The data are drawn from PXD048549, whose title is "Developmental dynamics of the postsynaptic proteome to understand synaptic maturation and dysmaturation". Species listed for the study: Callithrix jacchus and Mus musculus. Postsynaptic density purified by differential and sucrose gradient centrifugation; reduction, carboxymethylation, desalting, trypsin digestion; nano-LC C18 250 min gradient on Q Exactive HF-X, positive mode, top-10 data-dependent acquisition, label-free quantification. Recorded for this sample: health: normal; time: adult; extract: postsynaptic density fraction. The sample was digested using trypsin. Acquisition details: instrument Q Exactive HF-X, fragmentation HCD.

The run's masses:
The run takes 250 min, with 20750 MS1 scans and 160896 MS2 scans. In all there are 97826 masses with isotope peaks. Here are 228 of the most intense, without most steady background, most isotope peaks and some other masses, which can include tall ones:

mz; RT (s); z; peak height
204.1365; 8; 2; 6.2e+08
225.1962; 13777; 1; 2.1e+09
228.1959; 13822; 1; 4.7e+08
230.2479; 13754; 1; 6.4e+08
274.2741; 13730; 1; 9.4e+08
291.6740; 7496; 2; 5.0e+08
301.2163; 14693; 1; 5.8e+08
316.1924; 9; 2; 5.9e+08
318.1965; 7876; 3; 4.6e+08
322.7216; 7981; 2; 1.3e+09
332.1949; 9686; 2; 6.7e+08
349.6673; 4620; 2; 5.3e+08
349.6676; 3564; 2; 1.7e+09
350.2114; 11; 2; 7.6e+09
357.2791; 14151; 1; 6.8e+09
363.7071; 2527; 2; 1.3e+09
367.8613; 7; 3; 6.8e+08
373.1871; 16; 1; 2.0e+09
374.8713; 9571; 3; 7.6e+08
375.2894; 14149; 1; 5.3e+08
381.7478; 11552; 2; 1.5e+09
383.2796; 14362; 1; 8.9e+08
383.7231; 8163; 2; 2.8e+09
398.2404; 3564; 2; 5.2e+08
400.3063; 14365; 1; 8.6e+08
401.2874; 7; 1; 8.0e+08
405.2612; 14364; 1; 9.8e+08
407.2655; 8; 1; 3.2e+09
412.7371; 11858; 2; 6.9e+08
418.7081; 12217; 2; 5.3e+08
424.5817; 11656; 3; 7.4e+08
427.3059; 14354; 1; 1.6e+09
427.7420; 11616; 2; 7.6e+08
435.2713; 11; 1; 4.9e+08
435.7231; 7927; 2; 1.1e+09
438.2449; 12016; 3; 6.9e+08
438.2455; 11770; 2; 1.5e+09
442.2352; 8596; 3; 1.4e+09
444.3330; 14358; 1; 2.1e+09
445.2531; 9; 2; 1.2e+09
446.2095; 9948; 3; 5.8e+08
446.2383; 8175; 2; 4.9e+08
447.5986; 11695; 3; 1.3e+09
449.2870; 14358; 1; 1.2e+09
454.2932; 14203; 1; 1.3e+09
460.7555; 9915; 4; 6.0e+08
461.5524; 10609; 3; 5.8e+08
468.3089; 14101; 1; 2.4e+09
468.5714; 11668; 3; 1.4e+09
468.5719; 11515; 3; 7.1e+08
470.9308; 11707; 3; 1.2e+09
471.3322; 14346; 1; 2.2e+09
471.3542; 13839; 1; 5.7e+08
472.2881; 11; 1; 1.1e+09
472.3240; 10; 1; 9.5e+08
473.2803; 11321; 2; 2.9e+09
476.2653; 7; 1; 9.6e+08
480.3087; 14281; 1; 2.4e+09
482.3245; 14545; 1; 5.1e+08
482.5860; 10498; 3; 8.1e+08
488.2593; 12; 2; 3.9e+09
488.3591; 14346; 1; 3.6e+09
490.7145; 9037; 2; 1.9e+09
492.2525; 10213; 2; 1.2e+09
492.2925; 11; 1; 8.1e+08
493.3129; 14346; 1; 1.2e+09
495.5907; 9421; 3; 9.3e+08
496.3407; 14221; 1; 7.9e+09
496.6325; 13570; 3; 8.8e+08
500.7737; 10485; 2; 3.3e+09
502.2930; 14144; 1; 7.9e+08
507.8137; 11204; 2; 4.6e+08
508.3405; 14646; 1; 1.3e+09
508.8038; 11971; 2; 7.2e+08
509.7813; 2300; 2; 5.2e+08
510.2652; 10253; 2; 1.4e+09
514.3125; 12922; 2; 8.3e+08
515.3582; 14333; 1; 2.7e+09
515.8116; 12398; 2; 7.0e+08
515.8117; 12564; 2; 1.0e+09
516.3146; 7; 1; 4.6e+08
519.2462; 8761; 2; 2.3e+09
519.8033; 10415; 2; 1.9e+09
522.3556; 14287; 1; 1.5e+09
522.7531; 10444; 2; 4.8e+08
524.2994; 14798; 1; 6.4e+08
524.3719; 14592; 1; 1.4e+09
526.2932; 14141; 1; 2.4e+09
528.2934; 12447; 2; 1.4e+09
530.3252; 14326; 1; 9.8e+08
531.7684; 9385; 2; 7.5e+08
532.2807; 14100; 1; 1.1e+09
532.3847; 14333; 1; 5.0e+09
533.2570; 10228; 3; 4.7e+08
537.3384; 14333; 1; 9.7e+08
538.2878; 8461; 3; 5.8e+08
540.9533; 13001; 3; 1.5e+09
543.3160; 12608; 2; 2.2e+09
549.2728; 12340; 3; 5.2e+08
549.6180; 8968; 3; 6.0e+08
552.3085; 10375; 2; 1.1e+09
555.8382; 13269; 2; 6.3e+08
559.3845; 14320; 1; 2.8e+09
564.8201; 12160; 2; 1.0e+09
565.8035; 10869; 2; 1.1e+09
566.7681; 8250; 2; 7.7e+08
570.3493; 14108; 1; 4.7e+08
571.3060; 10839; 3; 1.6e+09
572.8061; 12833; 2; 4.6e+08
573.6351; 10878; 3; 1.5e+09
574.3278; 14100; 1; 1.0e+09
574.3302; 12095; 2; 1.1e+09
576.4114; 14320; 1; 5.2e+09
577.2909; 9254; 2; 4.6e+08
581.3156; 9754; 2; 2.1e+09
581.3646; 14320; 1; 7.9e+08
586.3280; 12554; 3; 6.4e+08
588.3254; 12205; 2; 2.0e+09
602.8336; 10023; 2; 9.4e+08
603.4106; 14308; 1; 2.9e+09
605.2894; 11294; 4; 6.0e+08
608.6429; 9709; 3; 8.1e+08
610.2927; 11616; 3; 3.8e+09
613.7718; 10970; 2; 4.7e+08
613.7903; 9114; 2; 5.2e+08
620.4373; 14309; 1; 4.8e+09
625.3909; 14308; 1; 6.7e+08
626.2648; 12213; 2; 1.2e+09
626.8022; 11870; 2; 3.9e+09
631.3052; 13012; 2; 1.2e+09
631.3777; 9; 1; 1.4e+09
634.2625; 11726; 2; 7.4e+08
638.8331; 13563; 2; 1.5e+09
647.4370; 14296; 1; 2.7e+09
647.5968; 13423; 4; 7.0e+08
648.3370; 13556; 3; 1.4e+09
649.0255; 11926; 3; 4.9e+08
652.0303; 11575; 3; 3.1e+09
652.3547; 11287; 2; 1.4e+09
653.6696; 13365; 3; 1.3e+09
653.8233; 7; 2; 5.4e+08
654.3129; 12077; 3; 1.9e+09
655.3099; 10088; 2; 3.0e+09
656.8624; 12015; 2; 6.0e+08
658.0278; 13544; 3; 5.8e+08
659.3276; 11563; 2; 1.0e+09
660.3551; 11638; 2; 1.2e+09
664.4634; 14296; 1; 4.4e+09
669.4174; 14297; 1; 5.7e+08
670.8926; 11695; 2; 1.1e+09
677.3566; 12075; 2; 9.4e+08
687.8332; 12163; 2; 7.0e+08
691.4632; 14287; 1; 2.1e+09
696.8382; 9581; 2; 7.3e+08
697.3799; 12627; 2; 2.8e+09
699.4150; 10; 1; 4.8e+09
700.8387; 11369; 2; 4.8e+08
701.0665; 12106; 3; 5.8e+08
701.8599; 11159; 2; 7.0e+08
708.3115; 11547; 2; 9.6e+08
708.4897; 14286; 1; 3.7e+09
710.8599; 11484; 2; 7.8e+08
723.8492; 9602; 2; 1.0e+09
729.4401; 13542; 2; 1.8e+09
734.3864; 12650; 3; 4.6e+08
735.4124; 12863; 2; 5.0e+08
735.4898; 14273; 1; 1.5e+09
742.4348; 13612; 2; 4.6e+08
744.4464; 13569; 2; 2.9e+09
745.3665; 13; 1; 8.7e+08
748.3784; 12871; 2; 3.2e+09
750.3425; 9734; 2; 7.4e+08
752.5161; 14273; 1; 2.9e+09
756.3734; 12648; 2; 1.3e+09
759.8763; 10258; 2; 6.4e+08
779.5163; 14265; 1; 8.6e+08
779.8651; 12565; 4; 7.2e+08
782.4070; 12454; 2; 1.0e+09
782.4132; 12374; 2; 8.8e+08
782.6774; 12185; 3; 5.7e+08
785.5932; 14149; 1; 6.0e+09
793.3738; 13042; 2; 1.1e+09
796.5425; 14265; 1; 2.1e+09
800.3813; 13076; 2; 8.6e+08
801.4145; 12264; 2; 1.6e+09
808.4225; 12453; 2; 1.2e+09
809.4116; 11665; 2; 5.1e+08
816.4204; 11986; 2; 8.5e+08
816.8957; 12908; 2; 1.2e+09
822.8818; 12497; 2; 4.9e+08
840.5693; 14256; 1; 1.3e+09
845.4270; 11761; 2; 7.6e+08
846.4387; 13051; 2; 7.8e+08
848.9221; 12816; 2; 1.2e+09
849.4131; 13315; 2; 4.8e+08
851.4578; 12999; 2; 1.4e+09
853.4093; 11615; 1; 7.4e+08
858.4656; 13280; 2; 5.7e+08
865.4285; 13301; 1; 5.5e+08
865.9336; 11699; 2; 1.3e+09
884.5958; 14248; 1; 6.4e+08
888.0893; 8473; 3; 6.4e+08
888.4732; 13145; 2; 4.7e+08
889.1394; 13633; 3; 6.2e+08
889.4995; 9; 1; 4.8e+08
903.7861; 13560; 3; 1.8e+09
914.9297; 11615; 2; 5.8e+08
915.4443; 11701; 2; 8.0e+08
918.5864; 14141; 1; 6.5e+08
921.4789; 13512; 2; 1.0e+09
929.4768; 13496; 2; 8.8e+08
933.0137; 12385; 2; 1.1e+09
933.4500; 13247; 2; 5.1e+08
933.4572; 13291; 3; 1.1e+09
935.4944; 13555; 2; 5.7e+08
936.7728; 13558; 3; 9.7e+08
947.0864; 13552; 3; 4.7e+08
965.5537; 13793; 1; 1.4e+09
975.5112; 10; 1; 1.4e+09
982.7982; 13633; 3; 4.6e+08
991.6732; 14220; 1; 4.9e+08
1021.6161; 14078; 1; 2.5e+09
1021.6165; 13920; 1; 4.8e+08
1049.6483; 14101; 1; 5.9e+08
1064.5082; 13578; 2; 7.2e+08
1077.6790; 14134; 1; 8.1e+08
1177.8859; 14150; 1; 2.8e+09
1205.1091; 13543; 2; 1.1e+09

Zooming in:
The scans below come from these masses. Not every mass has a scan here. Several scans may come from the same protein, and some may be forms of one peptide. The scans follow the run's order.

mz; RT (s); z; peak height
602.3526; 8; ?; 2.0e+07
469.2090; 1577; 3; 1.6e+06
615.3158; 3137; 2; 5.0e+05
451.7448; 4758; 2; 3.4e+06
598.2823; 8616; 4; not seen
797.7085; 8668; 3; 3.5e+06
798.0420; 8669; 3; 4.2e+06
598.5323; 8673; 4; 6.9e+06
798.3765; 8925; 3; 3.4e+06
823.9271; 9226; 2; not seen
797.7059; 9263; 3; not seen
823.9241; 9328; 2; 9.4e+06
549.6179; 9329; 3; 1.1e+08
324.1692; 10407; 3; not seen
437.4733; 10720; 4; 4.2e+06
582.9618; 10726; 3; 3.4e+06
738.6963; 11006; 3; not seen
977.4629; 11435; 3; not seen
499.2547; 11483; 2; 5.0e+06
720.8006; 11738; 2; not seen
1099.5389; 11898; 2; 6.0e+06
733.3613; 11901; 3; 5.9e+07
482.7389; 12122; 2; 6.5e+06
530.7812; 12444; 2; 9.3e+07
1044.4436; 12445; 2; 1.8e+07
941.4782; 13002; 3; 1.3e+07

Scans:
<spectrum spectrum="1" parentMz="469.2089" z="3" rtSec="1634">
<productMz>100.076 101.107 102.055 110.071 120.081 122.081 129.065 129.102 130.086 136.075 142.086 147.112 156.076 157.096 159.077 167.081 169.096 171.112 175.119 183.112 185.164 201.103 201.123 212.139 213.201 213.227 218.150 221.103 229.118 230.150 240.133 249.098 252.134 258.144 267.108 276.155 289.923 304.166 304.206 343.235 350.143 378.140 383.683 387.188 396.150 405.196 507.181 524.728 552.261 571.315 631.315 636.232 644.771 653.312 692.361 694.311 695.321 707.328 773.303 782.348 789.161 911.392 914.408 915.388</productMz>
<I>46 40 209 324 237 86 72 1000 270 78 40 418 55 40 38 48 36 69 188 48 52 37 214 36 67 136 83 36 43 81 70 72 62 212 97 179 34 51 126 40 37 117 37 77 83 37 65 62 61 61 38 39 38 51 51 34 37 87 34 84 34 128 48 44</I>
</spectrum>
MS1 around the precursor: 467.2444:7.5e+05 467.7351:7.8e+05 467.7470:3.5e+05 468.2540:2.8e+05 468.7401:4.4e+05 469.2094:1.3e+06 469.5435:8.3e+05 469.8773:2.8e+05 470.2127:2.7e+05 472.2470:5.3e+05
Peak identities: {"147.112": "y1", "276.155": "y2", "405.196": "y3", "552.261": "y4", "653.312": "y5", "782.348": "y6", "911.392": "y7", "524.728": "y8 2+", "229.118": "b2", "129.102": "y1-H2O", "130.086": "y1-NH3", "258.144": "y2-H2O", "387.188": "y3-H2O", "644.771": "y10-H2O 2+", "201.123": "a2", "378.140": "internal EEH-H2O", "396.150": "internal EEH", "101.107": "immonium K", "102.055": "immonium E", "110.071": "immonium H", "120.081": "immonium F"}
Candidates:
1. VEEHEETFEEK 99%
From: Neurofilament medium polypeptide (NEFM, A0A8I3WVA2)

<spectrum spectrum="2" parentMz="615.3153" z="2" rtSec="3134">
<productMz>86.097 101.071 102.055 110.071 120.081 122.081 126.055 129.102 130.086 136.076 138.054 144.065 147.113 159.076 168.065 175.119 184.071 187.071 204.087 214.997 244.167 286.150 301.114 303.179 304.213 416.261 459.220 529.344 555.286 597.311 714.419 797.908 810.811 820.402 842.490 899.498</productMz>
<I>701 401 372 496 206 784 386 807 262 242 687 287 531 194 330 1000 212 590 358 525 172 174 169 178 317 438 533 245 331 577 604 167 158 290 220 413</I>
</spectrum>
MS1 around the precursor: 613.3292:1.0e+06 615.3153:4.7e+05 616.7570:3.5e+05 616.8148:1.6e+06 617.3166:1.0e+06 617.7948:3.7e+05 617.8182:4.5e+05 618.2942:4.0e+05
Peak identities: {"175.119": "y1", "303.179": "y2", "416.261": "y3", "529.344": "y4", "714.419": "y6", "842.490": "y7", "899.498": "y8", "286.150": "y2-NH3", "184.071": "b3-H2O", "86.097": "immonium L/I", "101.071": "immonium Q", "102.055": "immonium E"}
Candidates:
1. GSGEGQGQILQR 98%
From: Myotubularin-related protein 5 (SBF1, U3ESJ6)

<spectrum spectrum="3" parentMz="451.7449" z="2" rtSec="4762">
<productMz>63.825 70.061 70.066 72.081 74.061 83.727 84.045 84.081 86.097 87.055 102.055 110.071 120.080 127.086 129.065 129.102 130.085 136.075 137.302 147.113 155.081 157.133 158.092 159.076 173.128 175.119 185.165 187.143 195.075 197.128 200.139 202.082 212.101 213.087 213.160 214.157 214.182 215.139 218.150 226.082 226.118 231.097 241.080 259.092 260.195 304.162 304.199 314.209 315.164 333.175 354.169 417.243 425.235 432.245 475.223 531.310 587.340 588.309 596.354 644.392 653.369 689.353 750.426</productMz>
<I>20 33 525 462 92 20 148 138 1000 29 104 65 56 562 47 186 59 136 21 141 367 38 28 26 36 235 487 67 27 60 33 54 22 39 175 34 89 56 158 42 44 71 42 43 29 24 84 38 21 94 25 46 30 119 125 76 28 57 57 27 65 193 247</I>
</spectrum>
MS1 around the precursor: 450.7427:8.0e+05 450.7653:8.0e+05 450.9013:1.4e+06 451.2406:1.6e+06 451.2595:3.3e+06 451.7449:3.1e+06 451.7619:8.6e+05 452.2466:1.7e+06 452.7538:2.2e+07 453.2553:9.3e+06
Peak identities: {"147.113": "y1", "218.150": "y2", "333.175": "y3", "432.245": "y4", "531.310": "y5", "644.392": "y6", "259.092": "b2", "129.102": "y1-H2O", "130.085": "y1-NH3", "200.139": "y2-H2O", "315.164": "y3-H2O", "241.080": "b2-H2O", "354.169": "b3-H2O", "102.055": "a1", "231.097": "a2", "72.081": "immonium V", "84.045": "immonium E-H2O", "84.081": "immonium K-NH3", "86.097": "immonium L/I"}
Candidates:
1. EELVVDAK 99%
From: Neurofilament medium polypeptide (NEFM, A0A8I3WVA2)

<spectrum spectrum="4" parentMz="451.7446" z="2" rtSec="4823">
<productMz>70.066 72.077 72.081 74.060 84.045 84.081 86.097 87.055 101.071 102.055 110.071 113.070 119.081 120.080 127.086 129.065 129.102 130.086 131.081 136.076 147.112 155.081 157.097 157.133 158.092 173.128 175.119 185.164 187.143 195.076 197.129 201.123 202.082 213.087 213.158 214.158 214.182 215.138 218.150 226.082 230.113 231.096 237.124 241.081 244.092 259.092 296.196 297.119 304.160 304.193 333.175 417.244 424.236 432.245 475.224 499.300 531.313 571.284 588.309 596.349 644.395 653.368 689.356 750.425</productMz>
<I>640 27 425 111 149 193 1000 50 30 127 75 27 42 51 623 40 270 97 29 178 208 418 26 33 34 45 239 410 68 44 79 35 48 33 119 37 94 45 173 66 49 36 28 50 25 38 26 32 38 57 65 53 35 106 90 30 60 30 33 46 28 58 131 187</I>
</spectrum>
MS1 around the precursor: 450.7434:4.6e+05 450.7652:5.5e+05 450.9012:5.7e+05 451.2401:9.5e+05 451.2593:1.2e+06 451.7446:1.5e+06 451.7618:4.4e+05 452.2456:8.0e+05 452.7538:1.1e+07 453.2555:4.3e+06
The same precursor as scan 3. Recurring here: that scan's b2, y1, y2, y3, y4, y5 and y6.
Peak identities: {"147.112": "y1", "218.150": "y2", "333.175": "y3", "432.245": "y4", "531.313": "y5", "644.395": "y6", "259.092": "b2", "129.102": "y1-H2O", "130.086": "y1-NH3", "201.123": "y2-NH3", "241.081": "b2-H2O", "102.055": "a1", "231.096": "a2", "72.081": "immonium V", "84.045": "immonium E-H2O", "84.081": "immonium K-NH3", "86.097": "immonium L/I"}
Candidates:
1. EELVVDAK 99%
From: Neurofilament medium polypeptide (NEFM, A0A8I3WVA2)

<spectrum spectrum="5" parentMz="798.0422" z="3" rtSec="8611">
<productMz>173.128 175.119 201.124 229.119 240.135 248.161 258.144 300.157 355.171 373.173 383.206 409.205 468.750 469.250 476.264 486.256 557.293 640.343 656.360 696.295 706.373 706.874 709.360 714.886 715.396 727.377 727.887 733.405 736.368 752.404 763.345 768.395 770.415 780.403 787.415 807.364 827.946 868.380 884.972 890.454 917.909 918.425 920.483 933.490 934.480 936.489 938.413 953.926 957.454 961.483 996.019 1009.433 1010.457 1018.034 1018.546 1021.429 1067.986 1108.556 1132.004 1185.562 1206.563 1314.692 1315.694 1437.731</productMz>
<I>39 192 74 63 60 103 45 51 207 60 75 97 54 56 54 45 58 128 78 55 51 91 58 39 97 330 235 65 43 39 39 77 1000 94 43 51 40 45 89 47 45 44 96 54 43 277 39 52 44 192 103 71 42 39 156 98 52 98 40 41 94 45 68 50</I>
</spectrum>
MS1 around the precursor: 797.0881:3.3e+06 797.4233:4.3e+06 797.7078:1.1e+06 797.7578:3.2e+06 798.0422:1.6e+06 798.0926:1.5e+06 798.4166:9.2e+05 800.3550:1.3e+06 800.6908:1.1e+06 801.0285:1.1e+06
Peak identities: {"248.161": "y2", "763.345": "y6", "1021.429": "y8", "868.380": "y15 2+", "917.909": "y16 2+", "1132.004": "y20 2+", "258.144": "b2", "373.173": "b3", "486.256": "b4", "557.293": "b5", "656.360": "b6", "957.454": "b9", "1185.562": "b11", "240.135": "b2-H2O"}
Candidates:
1. KEDIAVN(+0.98)GEVEGKEEEEQETK isolated at M+1 90%
From: Neurofilament medium polypeptide (NEFM, A0A8I3WVA2)

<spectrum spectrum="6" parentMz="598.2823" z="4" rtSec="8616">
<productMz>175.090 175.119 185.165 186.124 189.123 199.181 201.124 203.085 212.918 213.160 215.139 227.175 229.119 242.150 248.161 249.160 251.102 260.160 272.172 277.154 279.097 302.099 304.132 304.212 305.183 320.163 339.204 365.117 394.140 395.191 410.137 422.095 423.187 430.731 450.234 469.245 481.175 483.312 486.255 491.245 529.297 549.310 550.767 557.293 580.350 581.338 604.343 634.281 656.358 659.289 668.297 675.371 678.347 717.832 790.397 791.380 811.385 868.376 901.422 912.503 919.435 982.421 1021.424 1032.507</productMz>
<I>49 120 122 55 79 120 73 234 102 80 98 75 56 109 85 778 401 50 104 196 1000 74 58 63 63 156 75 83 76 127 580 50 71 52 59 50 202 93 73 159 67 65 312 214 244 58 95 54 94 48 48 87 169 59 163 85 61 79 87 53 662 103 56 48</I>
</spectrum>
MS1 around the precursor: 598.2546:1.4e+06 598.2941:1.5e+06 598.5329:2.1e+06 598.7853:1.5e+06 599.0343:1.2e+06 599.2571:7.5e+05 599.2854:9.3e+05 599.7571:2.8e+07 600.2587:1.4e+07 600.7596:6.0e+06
Peak identities: {"248.161": "y2", "1021.424": "y8", "668.297": "y11 2+", "717.832": "y12 2+", "486.255": "b4", "557.293": "b5", "656.358": "b6", "659.289": "y11-H2O 2+", "529.297": "a5"}
Candidates:
1. KEDIAVNGEVEGKEEEEQETK 90%
From: Neurofilament medium polypeptide (NEFM, A0A8I3WVA2)
Probably mixed in: YIEDAIGESAK, 2+, precursor 598.29. Ions: b2 277.154, y3 305.183, y5 491.245, y7 675.371, y8 790.397, y9 919.435

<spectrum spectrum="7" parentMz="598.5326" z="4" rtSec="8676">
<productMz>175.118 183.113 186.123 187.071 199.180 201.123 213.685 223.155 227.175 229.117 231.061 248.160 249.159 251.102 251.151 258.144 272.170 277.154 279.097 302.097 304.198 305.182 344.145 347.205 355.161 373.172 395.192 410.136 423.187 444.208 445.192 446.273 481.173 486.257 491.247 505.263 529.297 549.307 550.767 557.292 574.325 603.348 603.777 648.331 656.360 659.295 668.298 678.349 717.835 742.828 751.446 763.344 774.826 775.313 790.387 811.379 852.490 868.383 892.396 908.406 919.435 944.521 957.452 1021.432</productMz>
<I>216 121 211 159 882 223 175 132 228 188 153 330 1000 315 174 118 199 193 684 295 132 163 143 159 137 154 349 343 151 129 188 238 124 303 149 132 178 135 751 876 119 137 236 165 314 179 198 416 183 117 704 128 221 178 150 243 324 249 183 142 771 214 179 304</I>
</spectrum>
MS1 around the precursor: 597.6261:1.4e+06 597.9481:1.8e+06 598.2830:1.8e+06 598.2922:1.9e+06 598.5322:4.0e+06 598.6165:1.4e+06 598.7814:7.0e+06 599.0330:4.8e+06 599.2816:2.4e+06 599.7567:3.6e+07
Compared with scan 6, this peptide measures about 1.00 Da heavier. Recurring here: scan 6's b4, b5, b6, y2, y8, y11 2+ and y12 2+.
Peak identities: {"248.160": "y2", "505.263": "y4", "763.344": "y6", "892.396": "y7", "1021.432": "y8", "603.777": "y10 2+", "668.298": "y11 2+", "717.835": "y12 2+", "868.383": "y15 2+", "258.144": "b2", "373.172": "b3", "486.257": "b4", "557.292": "b5", "656.360": "b6", "957.452": "b9", "659.295": "y11-H2O 2+", "355.161": "b3-H2O", "811.379": "b8-NH3", "529.297": "a5", "302.097": "internal N(+0.98)GE", "444.208": "internal EGKE"}
Candidates:
1. KEDIAVN(+0.98)GEVEGKEEEEQETK 95%
From: Neurofilament medium polypeptide (NEFM, A0A8I3WVA2)

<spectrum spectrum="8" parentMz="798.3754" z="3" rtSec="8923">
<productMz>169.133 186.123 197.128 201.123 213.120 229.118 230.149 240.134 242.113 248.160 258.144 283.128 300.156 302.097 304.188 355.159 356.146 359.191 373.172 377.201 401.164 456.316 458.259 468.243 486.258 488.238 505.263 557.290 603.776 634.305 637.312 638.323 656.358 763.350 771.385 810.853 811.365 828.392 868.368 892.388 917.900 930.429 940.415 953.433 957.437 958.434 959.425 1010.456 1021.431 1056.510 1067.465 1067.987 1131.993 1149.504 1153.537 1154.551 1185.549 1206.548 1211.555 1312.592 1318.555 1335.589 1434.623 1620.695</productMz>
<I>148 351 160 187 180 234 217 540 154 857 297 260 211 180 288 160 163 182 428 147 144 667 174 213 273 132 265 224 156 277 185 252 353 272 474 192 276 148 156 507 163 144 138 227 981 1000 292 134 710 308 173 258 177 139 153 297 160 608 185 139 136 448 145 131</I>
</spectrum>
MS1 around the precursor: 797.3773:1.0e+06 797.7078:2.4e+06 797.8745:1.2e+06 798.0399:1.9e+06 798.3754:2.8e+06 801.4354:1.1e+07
Peak identities: {"248.160": "y2", "377.201": "y3", "505.263": "y4", "634.305": "y5", "763.350": "y6", "892.388": "y7", "1021.431": "y8", "1206.548": "y10", "603.776": "y10 2+", "1335.589": "y11", "1620.695": "y14", "810.853": "y14 2+", "868.368": "y15 2+", "917.900": "y16 2+", "953.433": "y17 2+", "1131.993": "y20 2+", "258.144": "b2", "373.172": "b3", "486.258": "b4", "557.290": "b5", "656.358": "b6", "771.385": "b7", "957.437": "b9", "1056.510": "b10", "1185.549": "b11", "359.191": "y3-H2O", "488.238": "y4-NH3", "1318.555": "y11-NH3", "240.134": "b2-H2O", "355.159": "b3-H2O", "356.146": "b3-NH3", "468.243": "b4-H2O", "940.415": "b9-NH3", "230.149": "a2", "458.259": "a4", "186.123": "internal GK", "201.123": "internal DI-CO", "229.118": "internal DI", "300.156": "internal DIA", "302.097": "internal N(+0.98)GE", "401.164": "internal VN(+0.98)GE", "958.434": "b9 iso1"}
Candidates:
1. KEDIAVN(+0.98)GEVEGKEEEEQETK isolated at M+2 90%
From: Neurofilament medium polypeptide (NEFM, A0A8I3WVA2)

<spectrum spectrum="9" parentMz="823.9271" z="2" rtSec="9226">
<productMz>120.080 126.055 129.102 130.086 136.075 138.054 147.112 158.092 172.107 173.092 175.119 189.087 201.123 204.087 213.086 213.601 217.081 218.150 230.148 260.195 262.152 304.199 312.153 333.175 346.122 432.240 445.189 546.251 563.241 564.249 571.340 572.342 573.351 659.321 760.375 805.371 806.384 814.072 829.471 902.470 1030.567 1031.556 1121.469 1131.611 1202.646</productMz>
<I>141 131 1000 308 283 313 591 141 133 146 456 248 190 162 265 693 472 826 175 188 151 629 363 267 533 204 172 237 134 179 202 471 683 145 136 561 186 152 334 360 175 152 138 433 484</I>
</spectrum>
Relative to scan 3, this peptide measures about 744.36 Da heavier. Shared peaks include that scan's y1, y2, y3 and y4.
Peak identities: {"147.112": "y1", "218.150": "y2", "333.175": "y3", "432.240": "y4", "902.470": "y8", "1030.567": "y9", "1131.611": "y10", "1202.646": "y11", "217.081": "b2", "346.122": "b3", "445.189": "b4", "129.102": "y1-H2O", "130.086": "y1-NH3", "201.123": "y2-NH3", "189.087": "a2"}
Candidates:
1. SEEVATKEELVVDAK 99%
From: Neurofilament medium polypeptide (NEFM, A0A8I3WVA2)

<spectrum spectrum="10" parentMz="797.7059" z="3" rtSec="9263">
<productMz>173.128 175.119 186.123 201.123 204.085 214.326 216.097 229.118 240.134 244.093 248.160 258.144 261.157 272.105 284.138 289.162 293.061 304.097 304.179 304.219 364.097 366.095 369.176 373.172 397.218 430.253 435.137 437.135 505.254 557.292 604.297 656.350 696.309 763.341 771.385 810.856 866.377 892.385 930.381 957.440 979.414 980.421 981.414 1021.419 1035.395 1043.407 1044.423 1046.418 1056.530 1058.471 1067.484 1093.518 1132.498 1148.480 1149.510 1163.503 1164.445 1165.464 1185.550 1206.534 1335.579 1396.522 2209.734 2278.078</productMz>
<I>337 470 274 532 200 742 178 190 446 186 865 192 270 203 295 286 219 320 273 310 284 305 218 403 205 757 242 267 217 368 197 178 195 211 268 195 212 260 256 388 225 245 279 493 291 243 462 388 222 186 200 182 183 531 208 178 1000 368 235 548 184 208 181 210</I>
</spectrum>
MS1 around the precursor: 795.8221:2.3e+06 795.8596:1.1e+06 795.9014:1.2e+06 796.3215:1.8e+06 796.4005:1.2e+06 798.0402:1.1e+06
Same neutral mass as scan 7, at another charge, but 10 min later. Shared peaks include scan 7's b5, b6, b9, y2, y4, y6, y7 and y8.
Peak identities: {"248.160": "y2", "505.254": "y4", "763.341": "y6", "892.385": "y7", "1021.419": "y8", "1149.510": "y9", "1206.534": "y10", "1335.579": "y11", "810.856": "y14 2+", "1067.484": "y19 2+", "258.144": "b2", "373.172": "b3", "557.292": "b5", "656.350": "b6", "771.385": "b7", "957.440": "b9", "1056.530": "b10", "1185.550": "b11", "1132.498": "y9-NH3", "1058.471": "y19-H2O 2+", "240.134": "b2-H2O"}
Candidates:
1. KEDIAVN(+0.98)GEVEGKEEEEQETK 99%
From: Neurofilament medium polypeptide (NEFM, A0A8I3WVA2)

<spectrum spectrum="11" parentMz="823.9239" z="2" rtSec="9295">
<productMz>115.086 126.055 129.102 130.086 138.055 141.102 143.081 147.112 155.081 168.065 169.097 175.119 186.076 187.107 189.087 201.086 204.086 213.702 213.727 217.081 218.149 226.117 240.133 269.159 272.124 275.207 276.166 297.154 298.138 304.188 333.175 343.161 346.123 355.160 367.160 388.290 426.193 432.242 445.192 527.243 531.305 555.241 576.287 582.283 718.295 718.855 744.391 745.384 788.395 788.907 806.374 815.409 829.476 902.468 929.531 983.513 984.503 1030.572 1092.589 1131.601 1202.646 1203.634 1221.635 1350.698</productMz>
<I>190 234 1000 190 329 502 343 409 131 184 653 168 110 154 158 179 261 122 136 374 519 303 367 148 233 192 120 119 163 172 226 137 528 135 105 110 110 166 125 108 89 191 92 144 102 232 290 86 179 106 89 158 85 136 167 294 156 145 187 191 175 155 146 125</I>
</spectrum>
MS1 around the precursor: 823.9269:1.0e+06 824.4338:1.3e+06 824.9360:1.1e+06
Same precursor as scan 9. Shared peaks include scan 9's b4, y1, y2, y3, y4, y8, y9 and y11.
Peak identities: {"147.112": "y1", "218.149": "y2", "333.175": "y3", "432.242": "y4", "531.305": "y5", "902.468": "y8", "1030.572": "y9", "1202.646": "y11", "217.081": "b2", "346.123": "b3", "445.192": "b4", "129.102": "y1-H2O", "130.086": "y1-NH3", "189.087": "a2", "815.409": "p-NH3 2+"}
Candidates:
1. SEEVATKEELVVDAK 90%
From: Neurofilament medium polypeptide (NEFM, A0A8I3WVA2)
Probably mixed in: APGAEEYAQQDVLKK, 2+, precursor 823.92. Ions: b2 169.097, b3 226.117, y2 275.207, b4 297.154, y3 388.290, b5 426.193, b6 555.241, y10 1221.635

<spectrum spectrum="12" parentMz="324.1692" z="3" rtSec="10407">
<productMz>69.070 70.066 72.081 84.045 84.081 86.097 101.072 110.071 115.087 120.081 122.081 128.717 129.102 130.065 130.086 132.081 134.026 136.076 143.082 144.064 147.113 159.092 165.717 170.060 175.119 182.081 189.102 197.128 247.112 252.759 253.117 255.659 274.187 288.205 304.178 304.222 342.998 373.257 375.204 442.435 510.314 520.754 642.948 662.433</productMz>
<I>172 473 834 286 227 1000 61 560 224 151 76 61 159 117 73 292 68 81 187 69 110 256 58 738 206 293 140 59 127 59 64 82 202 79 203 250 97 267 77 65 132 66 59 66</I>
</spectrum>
Peak identities: {"175.119": "y1", "274.187": "y2", "373.257": "y3", "510.314": "y4", "255.659": "y4 2+", "72.081": "immonium V", "86.097": "immonium L/I", "110.071": "immonium H", "159.092": "immonium W"}
Candidates:
1. WC(+58.01)LHVVR 95%
From: Myotubularin-related protein 5 (SBF1, U3ESJ6)

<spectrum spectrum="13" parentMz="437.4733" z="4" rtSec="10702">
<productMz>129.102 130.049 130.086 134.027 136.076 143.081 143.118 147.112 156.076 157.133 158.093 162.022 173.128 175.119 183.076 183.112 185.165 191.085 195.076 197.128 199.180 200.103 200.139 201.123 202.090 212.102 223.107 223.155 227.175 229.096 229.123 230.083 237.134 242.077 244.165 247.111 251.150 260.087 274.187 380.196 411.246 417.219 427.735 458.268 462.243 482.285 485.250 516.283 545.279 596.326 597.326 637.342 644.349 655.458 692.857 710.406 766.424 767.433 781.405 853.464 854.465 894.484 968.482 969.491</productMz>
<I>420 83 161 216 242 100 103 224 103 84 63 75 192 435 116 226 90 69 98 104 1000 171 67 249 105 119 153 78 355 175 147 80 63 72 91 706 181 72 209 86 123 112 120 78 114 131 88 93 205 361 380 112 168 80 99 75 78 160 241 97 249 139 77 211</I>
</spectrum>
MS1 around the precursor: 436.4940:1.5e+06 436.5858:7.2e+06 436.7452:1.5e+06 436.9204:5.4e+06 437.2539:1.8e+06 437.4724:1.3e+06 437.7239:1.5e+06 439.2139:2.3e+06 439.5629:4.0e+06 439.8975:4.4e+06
Peak identities: {"175.119": "y1", "417.219": "y3", "545.279": "y4", "644.349": "y5", "781.405": "y6", "894.484": "y7", "516.283": "y8 2+", "637.342": "y10 2+", "158.093": "y1-NH3", "692.857": "y11-NH3 2+", "134.027": "a1", "247.111": "a2"}
Candidates:
1. C(+58.01)LAQELHLHVQQNR 99%
From: Myotubularin-related protein 5 (SBF1, U3ESJ6)

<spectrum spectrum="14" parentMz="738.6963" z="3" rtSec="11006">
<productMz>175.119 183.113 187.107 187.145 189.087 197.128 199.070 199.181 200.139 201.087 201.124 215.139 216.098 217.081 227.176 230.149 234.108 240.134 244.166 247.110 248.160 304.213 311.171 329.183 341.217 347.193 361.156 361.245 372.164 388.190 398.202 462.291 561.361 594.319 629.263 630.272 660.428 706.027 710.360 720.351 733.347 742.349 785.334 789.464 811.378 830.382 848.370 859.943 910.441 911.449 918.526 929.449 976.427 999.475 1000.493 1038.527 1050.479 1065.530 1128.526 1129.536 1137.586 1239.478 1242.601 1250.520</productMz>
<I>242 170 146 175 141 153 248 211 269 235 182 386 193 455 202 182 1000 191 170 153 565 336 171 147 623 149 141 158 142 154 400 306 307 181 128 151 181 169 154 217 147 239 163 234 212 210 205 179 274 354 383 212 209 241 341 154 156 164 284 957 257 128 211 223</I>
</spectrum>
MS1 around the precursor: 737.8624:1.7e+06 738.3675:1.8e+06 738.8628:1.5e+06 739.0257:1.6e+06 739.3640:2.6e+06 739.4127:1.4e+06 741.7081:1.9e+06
Peak identities: {"248.160": "y2", "361.245": "y3", "462.291": "y4", "561.361": "y5", "660.428": "y6", "789.464": "y7", "918.526": "y8", "859.943": "y15 2+", "200.139": "b2", "329.183": "b3", "230.149": "y2-H2O", "183.113": "b2-NH3", "311.171": "b3-H2O", "398.202": "b4-H3PO4", "594.319": "b6-H3PO4", "706.027": "p-H3PO4 3+"}
Candidates:
1. KAES(+79.97)PVKEEAM(+15.99)EEVVTITK 98%
From: Neurofilament medium polypeptide (NEFM, A0A8I3WVA2)

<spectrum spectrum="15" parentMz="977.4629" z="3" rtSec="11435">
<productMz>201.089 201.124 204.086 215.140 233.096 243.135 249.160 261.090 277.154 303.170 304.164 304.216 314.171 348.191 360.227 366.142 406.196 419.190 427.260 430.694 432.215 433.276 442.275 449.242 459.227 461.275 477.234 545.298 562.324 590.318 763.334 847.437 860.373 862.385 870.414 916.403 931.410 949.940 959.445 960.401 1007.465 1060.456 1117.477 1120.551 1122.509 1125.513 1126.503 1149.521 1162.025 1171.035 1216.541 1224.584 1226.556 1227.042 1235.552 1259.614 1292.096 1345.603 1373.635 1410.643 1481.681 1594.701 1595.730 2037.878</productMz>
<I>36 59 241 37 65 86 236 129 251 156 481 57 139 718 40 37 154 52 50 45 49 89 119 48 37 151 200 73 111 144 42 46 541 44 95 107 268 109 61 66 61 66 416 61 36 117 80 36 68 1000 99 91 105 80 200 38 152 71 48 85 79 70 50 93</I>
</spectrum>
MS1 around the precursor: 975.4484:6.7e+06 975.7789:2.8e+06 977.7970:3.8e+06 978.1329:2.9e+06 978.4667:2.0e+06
Peak identities: {"304.164": "y2", "419.190": "y3", "763.334": "y6", "860.373": "y7", "430.694": "y7 2+", "931.410": "y8", "1060.456": "y9", "1117.477": "y10", "1216.541": "y11", "1345.603": "y12", "949.940": "y17 2+", "1007.465": "y18 2+", "1122.509": "y20 2+", "1171.035": "y21 2+", "1235.552": "y22 2+", "1292.096": "y23 2+", "1373.635": "y24 2+", "348.191": "b3", "461.275": "b4", "590.318": "b5", "1259.614": "b11", "201.089": "y3-H2O 2+", "1162.025": "y21-H2O 2+", "1226.556": "y22-H2O 2+", "1227.042": "y22-NH3 2+", "562.324": "a5", "215.140": "internal LE-CO", "243.135": "internal LE", "249.160": "internal LY-CO", "277.154": "internal LY", "406.196": "internal YLE"}
Candidates:
1. ALYLEPTEDRAPTQEVGEAPSQEDER 99%
From: Myotubularin-related protein 5 (SBF1, U3ESJ6)

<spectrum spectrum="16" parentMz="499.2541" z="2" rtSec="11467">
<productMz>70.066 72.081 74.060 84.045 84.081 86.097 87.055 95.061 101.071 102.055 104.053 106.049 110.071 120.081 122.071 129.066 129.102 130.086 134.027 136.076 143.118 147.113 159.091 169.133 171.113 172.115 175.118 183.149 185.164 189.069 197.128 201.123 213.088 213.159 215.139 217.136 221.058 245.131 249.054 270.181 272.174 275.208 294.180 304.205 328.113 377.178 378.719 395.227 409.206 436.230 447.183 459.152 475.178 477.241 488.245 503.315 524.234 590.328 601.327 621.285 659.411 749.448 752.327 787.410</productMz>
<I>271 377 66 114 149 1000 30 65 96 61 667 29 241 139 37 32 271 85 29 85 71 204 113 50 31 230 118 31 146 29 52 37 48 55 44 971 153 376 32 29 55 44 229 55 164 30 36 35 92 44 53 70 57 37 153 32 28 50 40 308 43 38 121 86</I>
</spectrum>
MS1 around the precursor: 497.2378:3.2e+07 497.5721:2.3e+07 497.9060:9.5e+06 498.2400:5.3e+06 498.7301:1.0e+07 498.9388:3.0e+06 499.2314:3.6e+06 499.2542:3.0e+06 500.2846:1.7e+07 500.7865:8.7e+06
Peak identities: {"147.113": "y1", "749.448": "y6", "249.054": "b2", "129.102": "y1-H2O", "130.086": "y1-NH3", "221.058": "a2", "74.060": "immonium T", "84.045": "immonium Q-NH3", "84.081": "immonium K-NH3", "86.097": "immonium L/I", "101.071": "immonium Q", "120.081": "immonium F"}
Candidates:
1. SC(+58.01)TFQLLK 40%
From: Myotubularin-related protein 5 (SBF1, U3ESJ6), if the peptide is right

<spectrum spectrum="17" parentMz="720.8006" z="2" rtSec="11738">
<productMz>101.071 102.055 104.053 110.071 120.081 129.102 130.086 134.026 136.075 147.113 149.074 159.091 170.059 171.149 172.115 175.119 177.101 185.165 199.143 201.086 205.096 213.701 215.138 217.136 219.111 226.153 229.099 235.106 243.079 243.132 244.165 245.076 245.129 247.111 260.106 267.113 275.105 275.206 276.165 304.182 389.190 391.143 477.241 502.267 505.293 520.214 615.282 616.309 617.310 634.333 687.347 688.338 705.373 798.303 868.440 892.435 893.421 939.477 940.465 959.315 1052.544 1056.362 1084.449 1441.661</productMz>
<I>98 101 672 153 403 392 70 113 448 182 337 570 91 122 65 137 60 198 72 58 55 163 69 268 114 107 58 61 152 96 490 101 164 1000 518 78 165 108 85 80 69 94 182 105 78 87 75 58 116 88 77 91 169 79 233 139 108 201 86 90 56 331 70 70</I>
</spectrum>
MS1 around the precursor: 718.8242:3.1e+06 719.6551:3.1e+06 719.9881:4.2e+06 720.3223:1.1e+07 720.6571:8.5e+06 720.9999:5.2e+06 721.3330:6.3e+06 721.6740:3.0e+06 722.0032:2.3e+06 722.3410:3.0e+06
Peak identities: {"175.119": "y1", "520.214": "y4", "798.303": "y6", "959.315": "y7", "1056.362": "y8", "199.143": "b2", "391.143": "y6-NH3 2+", "171.149": "a2", "136.075": "immonium Y", "159.091": "immonium W"}
Candidates:
1. VVWPC(+58.01)YDSC(+58.01)PR 99%
From: Myotubularin-related protein 5 (SBF1, U3ESJ6)

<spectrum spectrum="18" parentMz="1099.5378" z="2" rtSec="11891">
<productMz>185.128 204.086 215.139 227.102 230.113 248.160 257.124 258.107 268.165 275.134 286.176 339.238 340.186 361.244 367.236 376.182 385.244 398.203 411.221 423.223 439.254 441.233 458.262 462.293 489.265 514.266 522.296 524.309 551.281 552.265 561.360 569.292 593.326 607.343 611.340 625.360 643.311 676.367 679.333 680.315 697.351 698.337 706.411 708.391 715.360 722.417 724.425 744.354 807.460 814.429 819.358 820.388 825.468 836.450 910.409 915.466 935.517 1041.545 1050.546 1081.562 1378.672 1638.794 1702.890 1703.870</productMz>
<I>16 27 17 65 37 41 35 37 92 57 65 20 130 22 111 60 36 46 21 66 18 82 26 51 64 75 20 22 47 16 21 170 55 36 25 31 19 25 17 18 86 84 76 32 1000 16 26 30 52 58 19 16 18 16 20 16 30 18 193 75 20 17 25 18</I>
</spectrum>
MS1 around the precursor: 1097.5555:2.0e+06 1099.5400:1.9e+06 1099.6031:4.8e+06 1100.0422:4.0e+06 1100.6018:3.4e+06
Compared with scan 14, the neutral mass is about 16.01 Da lighter. Recurring here: scan 14's y2, y3, y4 and y5.
Peak identities: {"248.160": "y2", "361.244": "y3", "462.293": "y4", "561.360": "y5", "1378.672": "y12", "1702.890": "y15", "820.388": "b7", "819.358": "b14 2+", "398.203": "b4-H3PO4", "722.417": "b7-H3PO4", "1638.794": "b15-H3PO4", "910.409": "b16-H2O 2+", "1050.546": "p-H3PO4 2+"}
Candidates:
1. KAES(+79.97)PVKEEAMEEVVTITK 85%
From: Neurofilament medium polypeptide (NEFM, A0A8I3WVA2)

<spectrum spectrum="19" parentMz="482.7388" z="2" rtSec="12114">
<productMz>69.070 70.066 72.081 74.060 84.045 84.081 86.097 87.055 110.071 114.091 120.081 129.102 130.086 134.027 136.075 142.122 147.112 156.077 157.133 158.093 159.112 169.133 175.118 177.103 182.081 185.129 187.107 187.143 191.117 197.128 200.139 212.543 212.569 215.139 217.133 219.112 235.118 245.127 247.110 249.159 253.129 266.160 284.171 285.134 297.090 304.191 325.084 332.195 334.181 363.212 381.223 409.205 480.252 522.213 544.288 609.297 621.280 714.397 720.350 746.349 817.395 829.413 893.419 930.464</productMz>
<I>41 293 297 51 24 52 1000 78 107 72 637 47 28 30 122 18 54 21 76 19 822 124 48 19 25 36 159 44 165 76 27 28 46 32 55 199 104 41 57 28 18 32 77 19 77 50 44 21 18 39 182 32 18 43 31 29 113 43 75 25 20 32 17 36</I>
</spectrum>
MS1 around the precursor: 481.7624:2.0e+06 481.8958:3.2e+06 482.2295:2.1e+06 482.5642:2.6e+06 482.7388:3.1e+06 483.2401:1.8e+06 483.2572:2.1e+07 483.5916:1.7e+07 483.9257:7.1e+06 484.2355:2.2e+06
Peak identities: {"175.118": "y1", "522.213": "y3", "621.280": "y4", "720.350": "y5", "817.395": "y6", "409.205": "y6 2+", "245.127": "b2", "158.093": "y1-NH3", "217.133": "a2", "70.066": "immonium P", "72.081": "immonium V", "120.081": "immonium F"}
Candidates:
1. FPVVC(+58.01)WR 98%
From: Myotubularin-related protein 5 (SBF1, U3ESJ6)

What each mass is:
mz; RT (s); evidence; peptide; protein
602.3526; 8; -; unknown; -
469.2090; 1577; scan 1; VEEHEETFEEK; NEFM
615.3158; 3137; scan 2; GSGEGQGQILQR; SBF1
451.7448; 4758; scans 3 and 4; EELVVDAK; NEFM
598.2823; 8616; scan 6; KEDIAVNGEVEGKEEEEQETK; NEFM
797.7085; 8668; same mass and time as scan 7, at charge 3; KEDIAVN(+0.98)GEVEGKEEEEQETK; NEFM
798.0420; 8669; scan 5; KEDIAVN(+0.98)GEVEGKEEEEQETK isolated at M+1; NEFM
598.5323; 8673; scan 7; KEDIAVN(+0.98)GEVEGKEEEEQETK; NEFM
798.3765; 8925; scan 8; KEDIAVN(+0.98)GEVEGKEEEEQETK isolated at M+2; NEFM
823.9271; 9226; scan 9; SEEVATKEELVVDAK; NEFM
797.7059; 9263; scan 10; KEDIAVN(+0.98)GEVEGKEEEEQETK; NEFM
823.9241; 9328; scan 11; SEEVATKEELVVDAK; NEFM
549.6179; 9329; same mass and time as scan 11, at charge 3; SEEVATKEELVVDAK; NEFM
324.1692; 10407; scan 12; WC(+58.01)LHVVR; SBF1
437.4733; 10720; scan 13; C(+58.01)LAQELHLHVQQNR; SBF1
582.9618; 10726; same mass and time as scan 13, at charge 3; C(+58.01)LAQELHLHVQQNR; SBF1
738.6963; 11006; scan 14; KAES(+79.97)PVKEEAM(+15.99)EEVVTITK; NEFM
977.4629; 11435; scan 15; ALYLEPTEDRAPTQEVGEAPSQEDER; SBF1
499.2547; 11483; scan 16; SC(+58.01)TFQLLK (only a guess); SBF1, if the peptide is right
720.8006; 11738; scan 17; VVWPC(+58.01)YDSC(+58.01)PR; SBF1
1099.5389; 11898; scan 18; KAES(+79.97)PVKEEAMEEVVTITK; NEFM
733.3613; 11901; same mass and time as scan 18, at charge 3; KAES(+79.97)PVKEEAMEEVVTITK; NEFM
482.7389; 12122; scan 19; FPVVC(+58.01)WR; SBF1
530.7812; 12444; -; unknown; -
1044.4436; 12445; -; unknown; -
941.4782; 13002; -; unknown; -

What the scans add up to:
- Scans 1, 3, 4, 5, 6, 7, 8, 9, 10, 11, 14 and 18: 5 peptides of Neurofilament medium polypeptide (NEFM, A0A8I3WVA2). These scans cover residues 664-678, 740-758, 803-823 and 888-898 of its 921 residues.
- Scans 2, 12, 13, 15, 17 and 19: 6 peptides of Myotubularin-related protein 5 (SBF1, U3ESJ6). These scans cover residues 19-30, 392-398, 608-621, 704-729, 1200-1206 and 1668-1678 of its 1901 residues. Scan 16 may belong here too.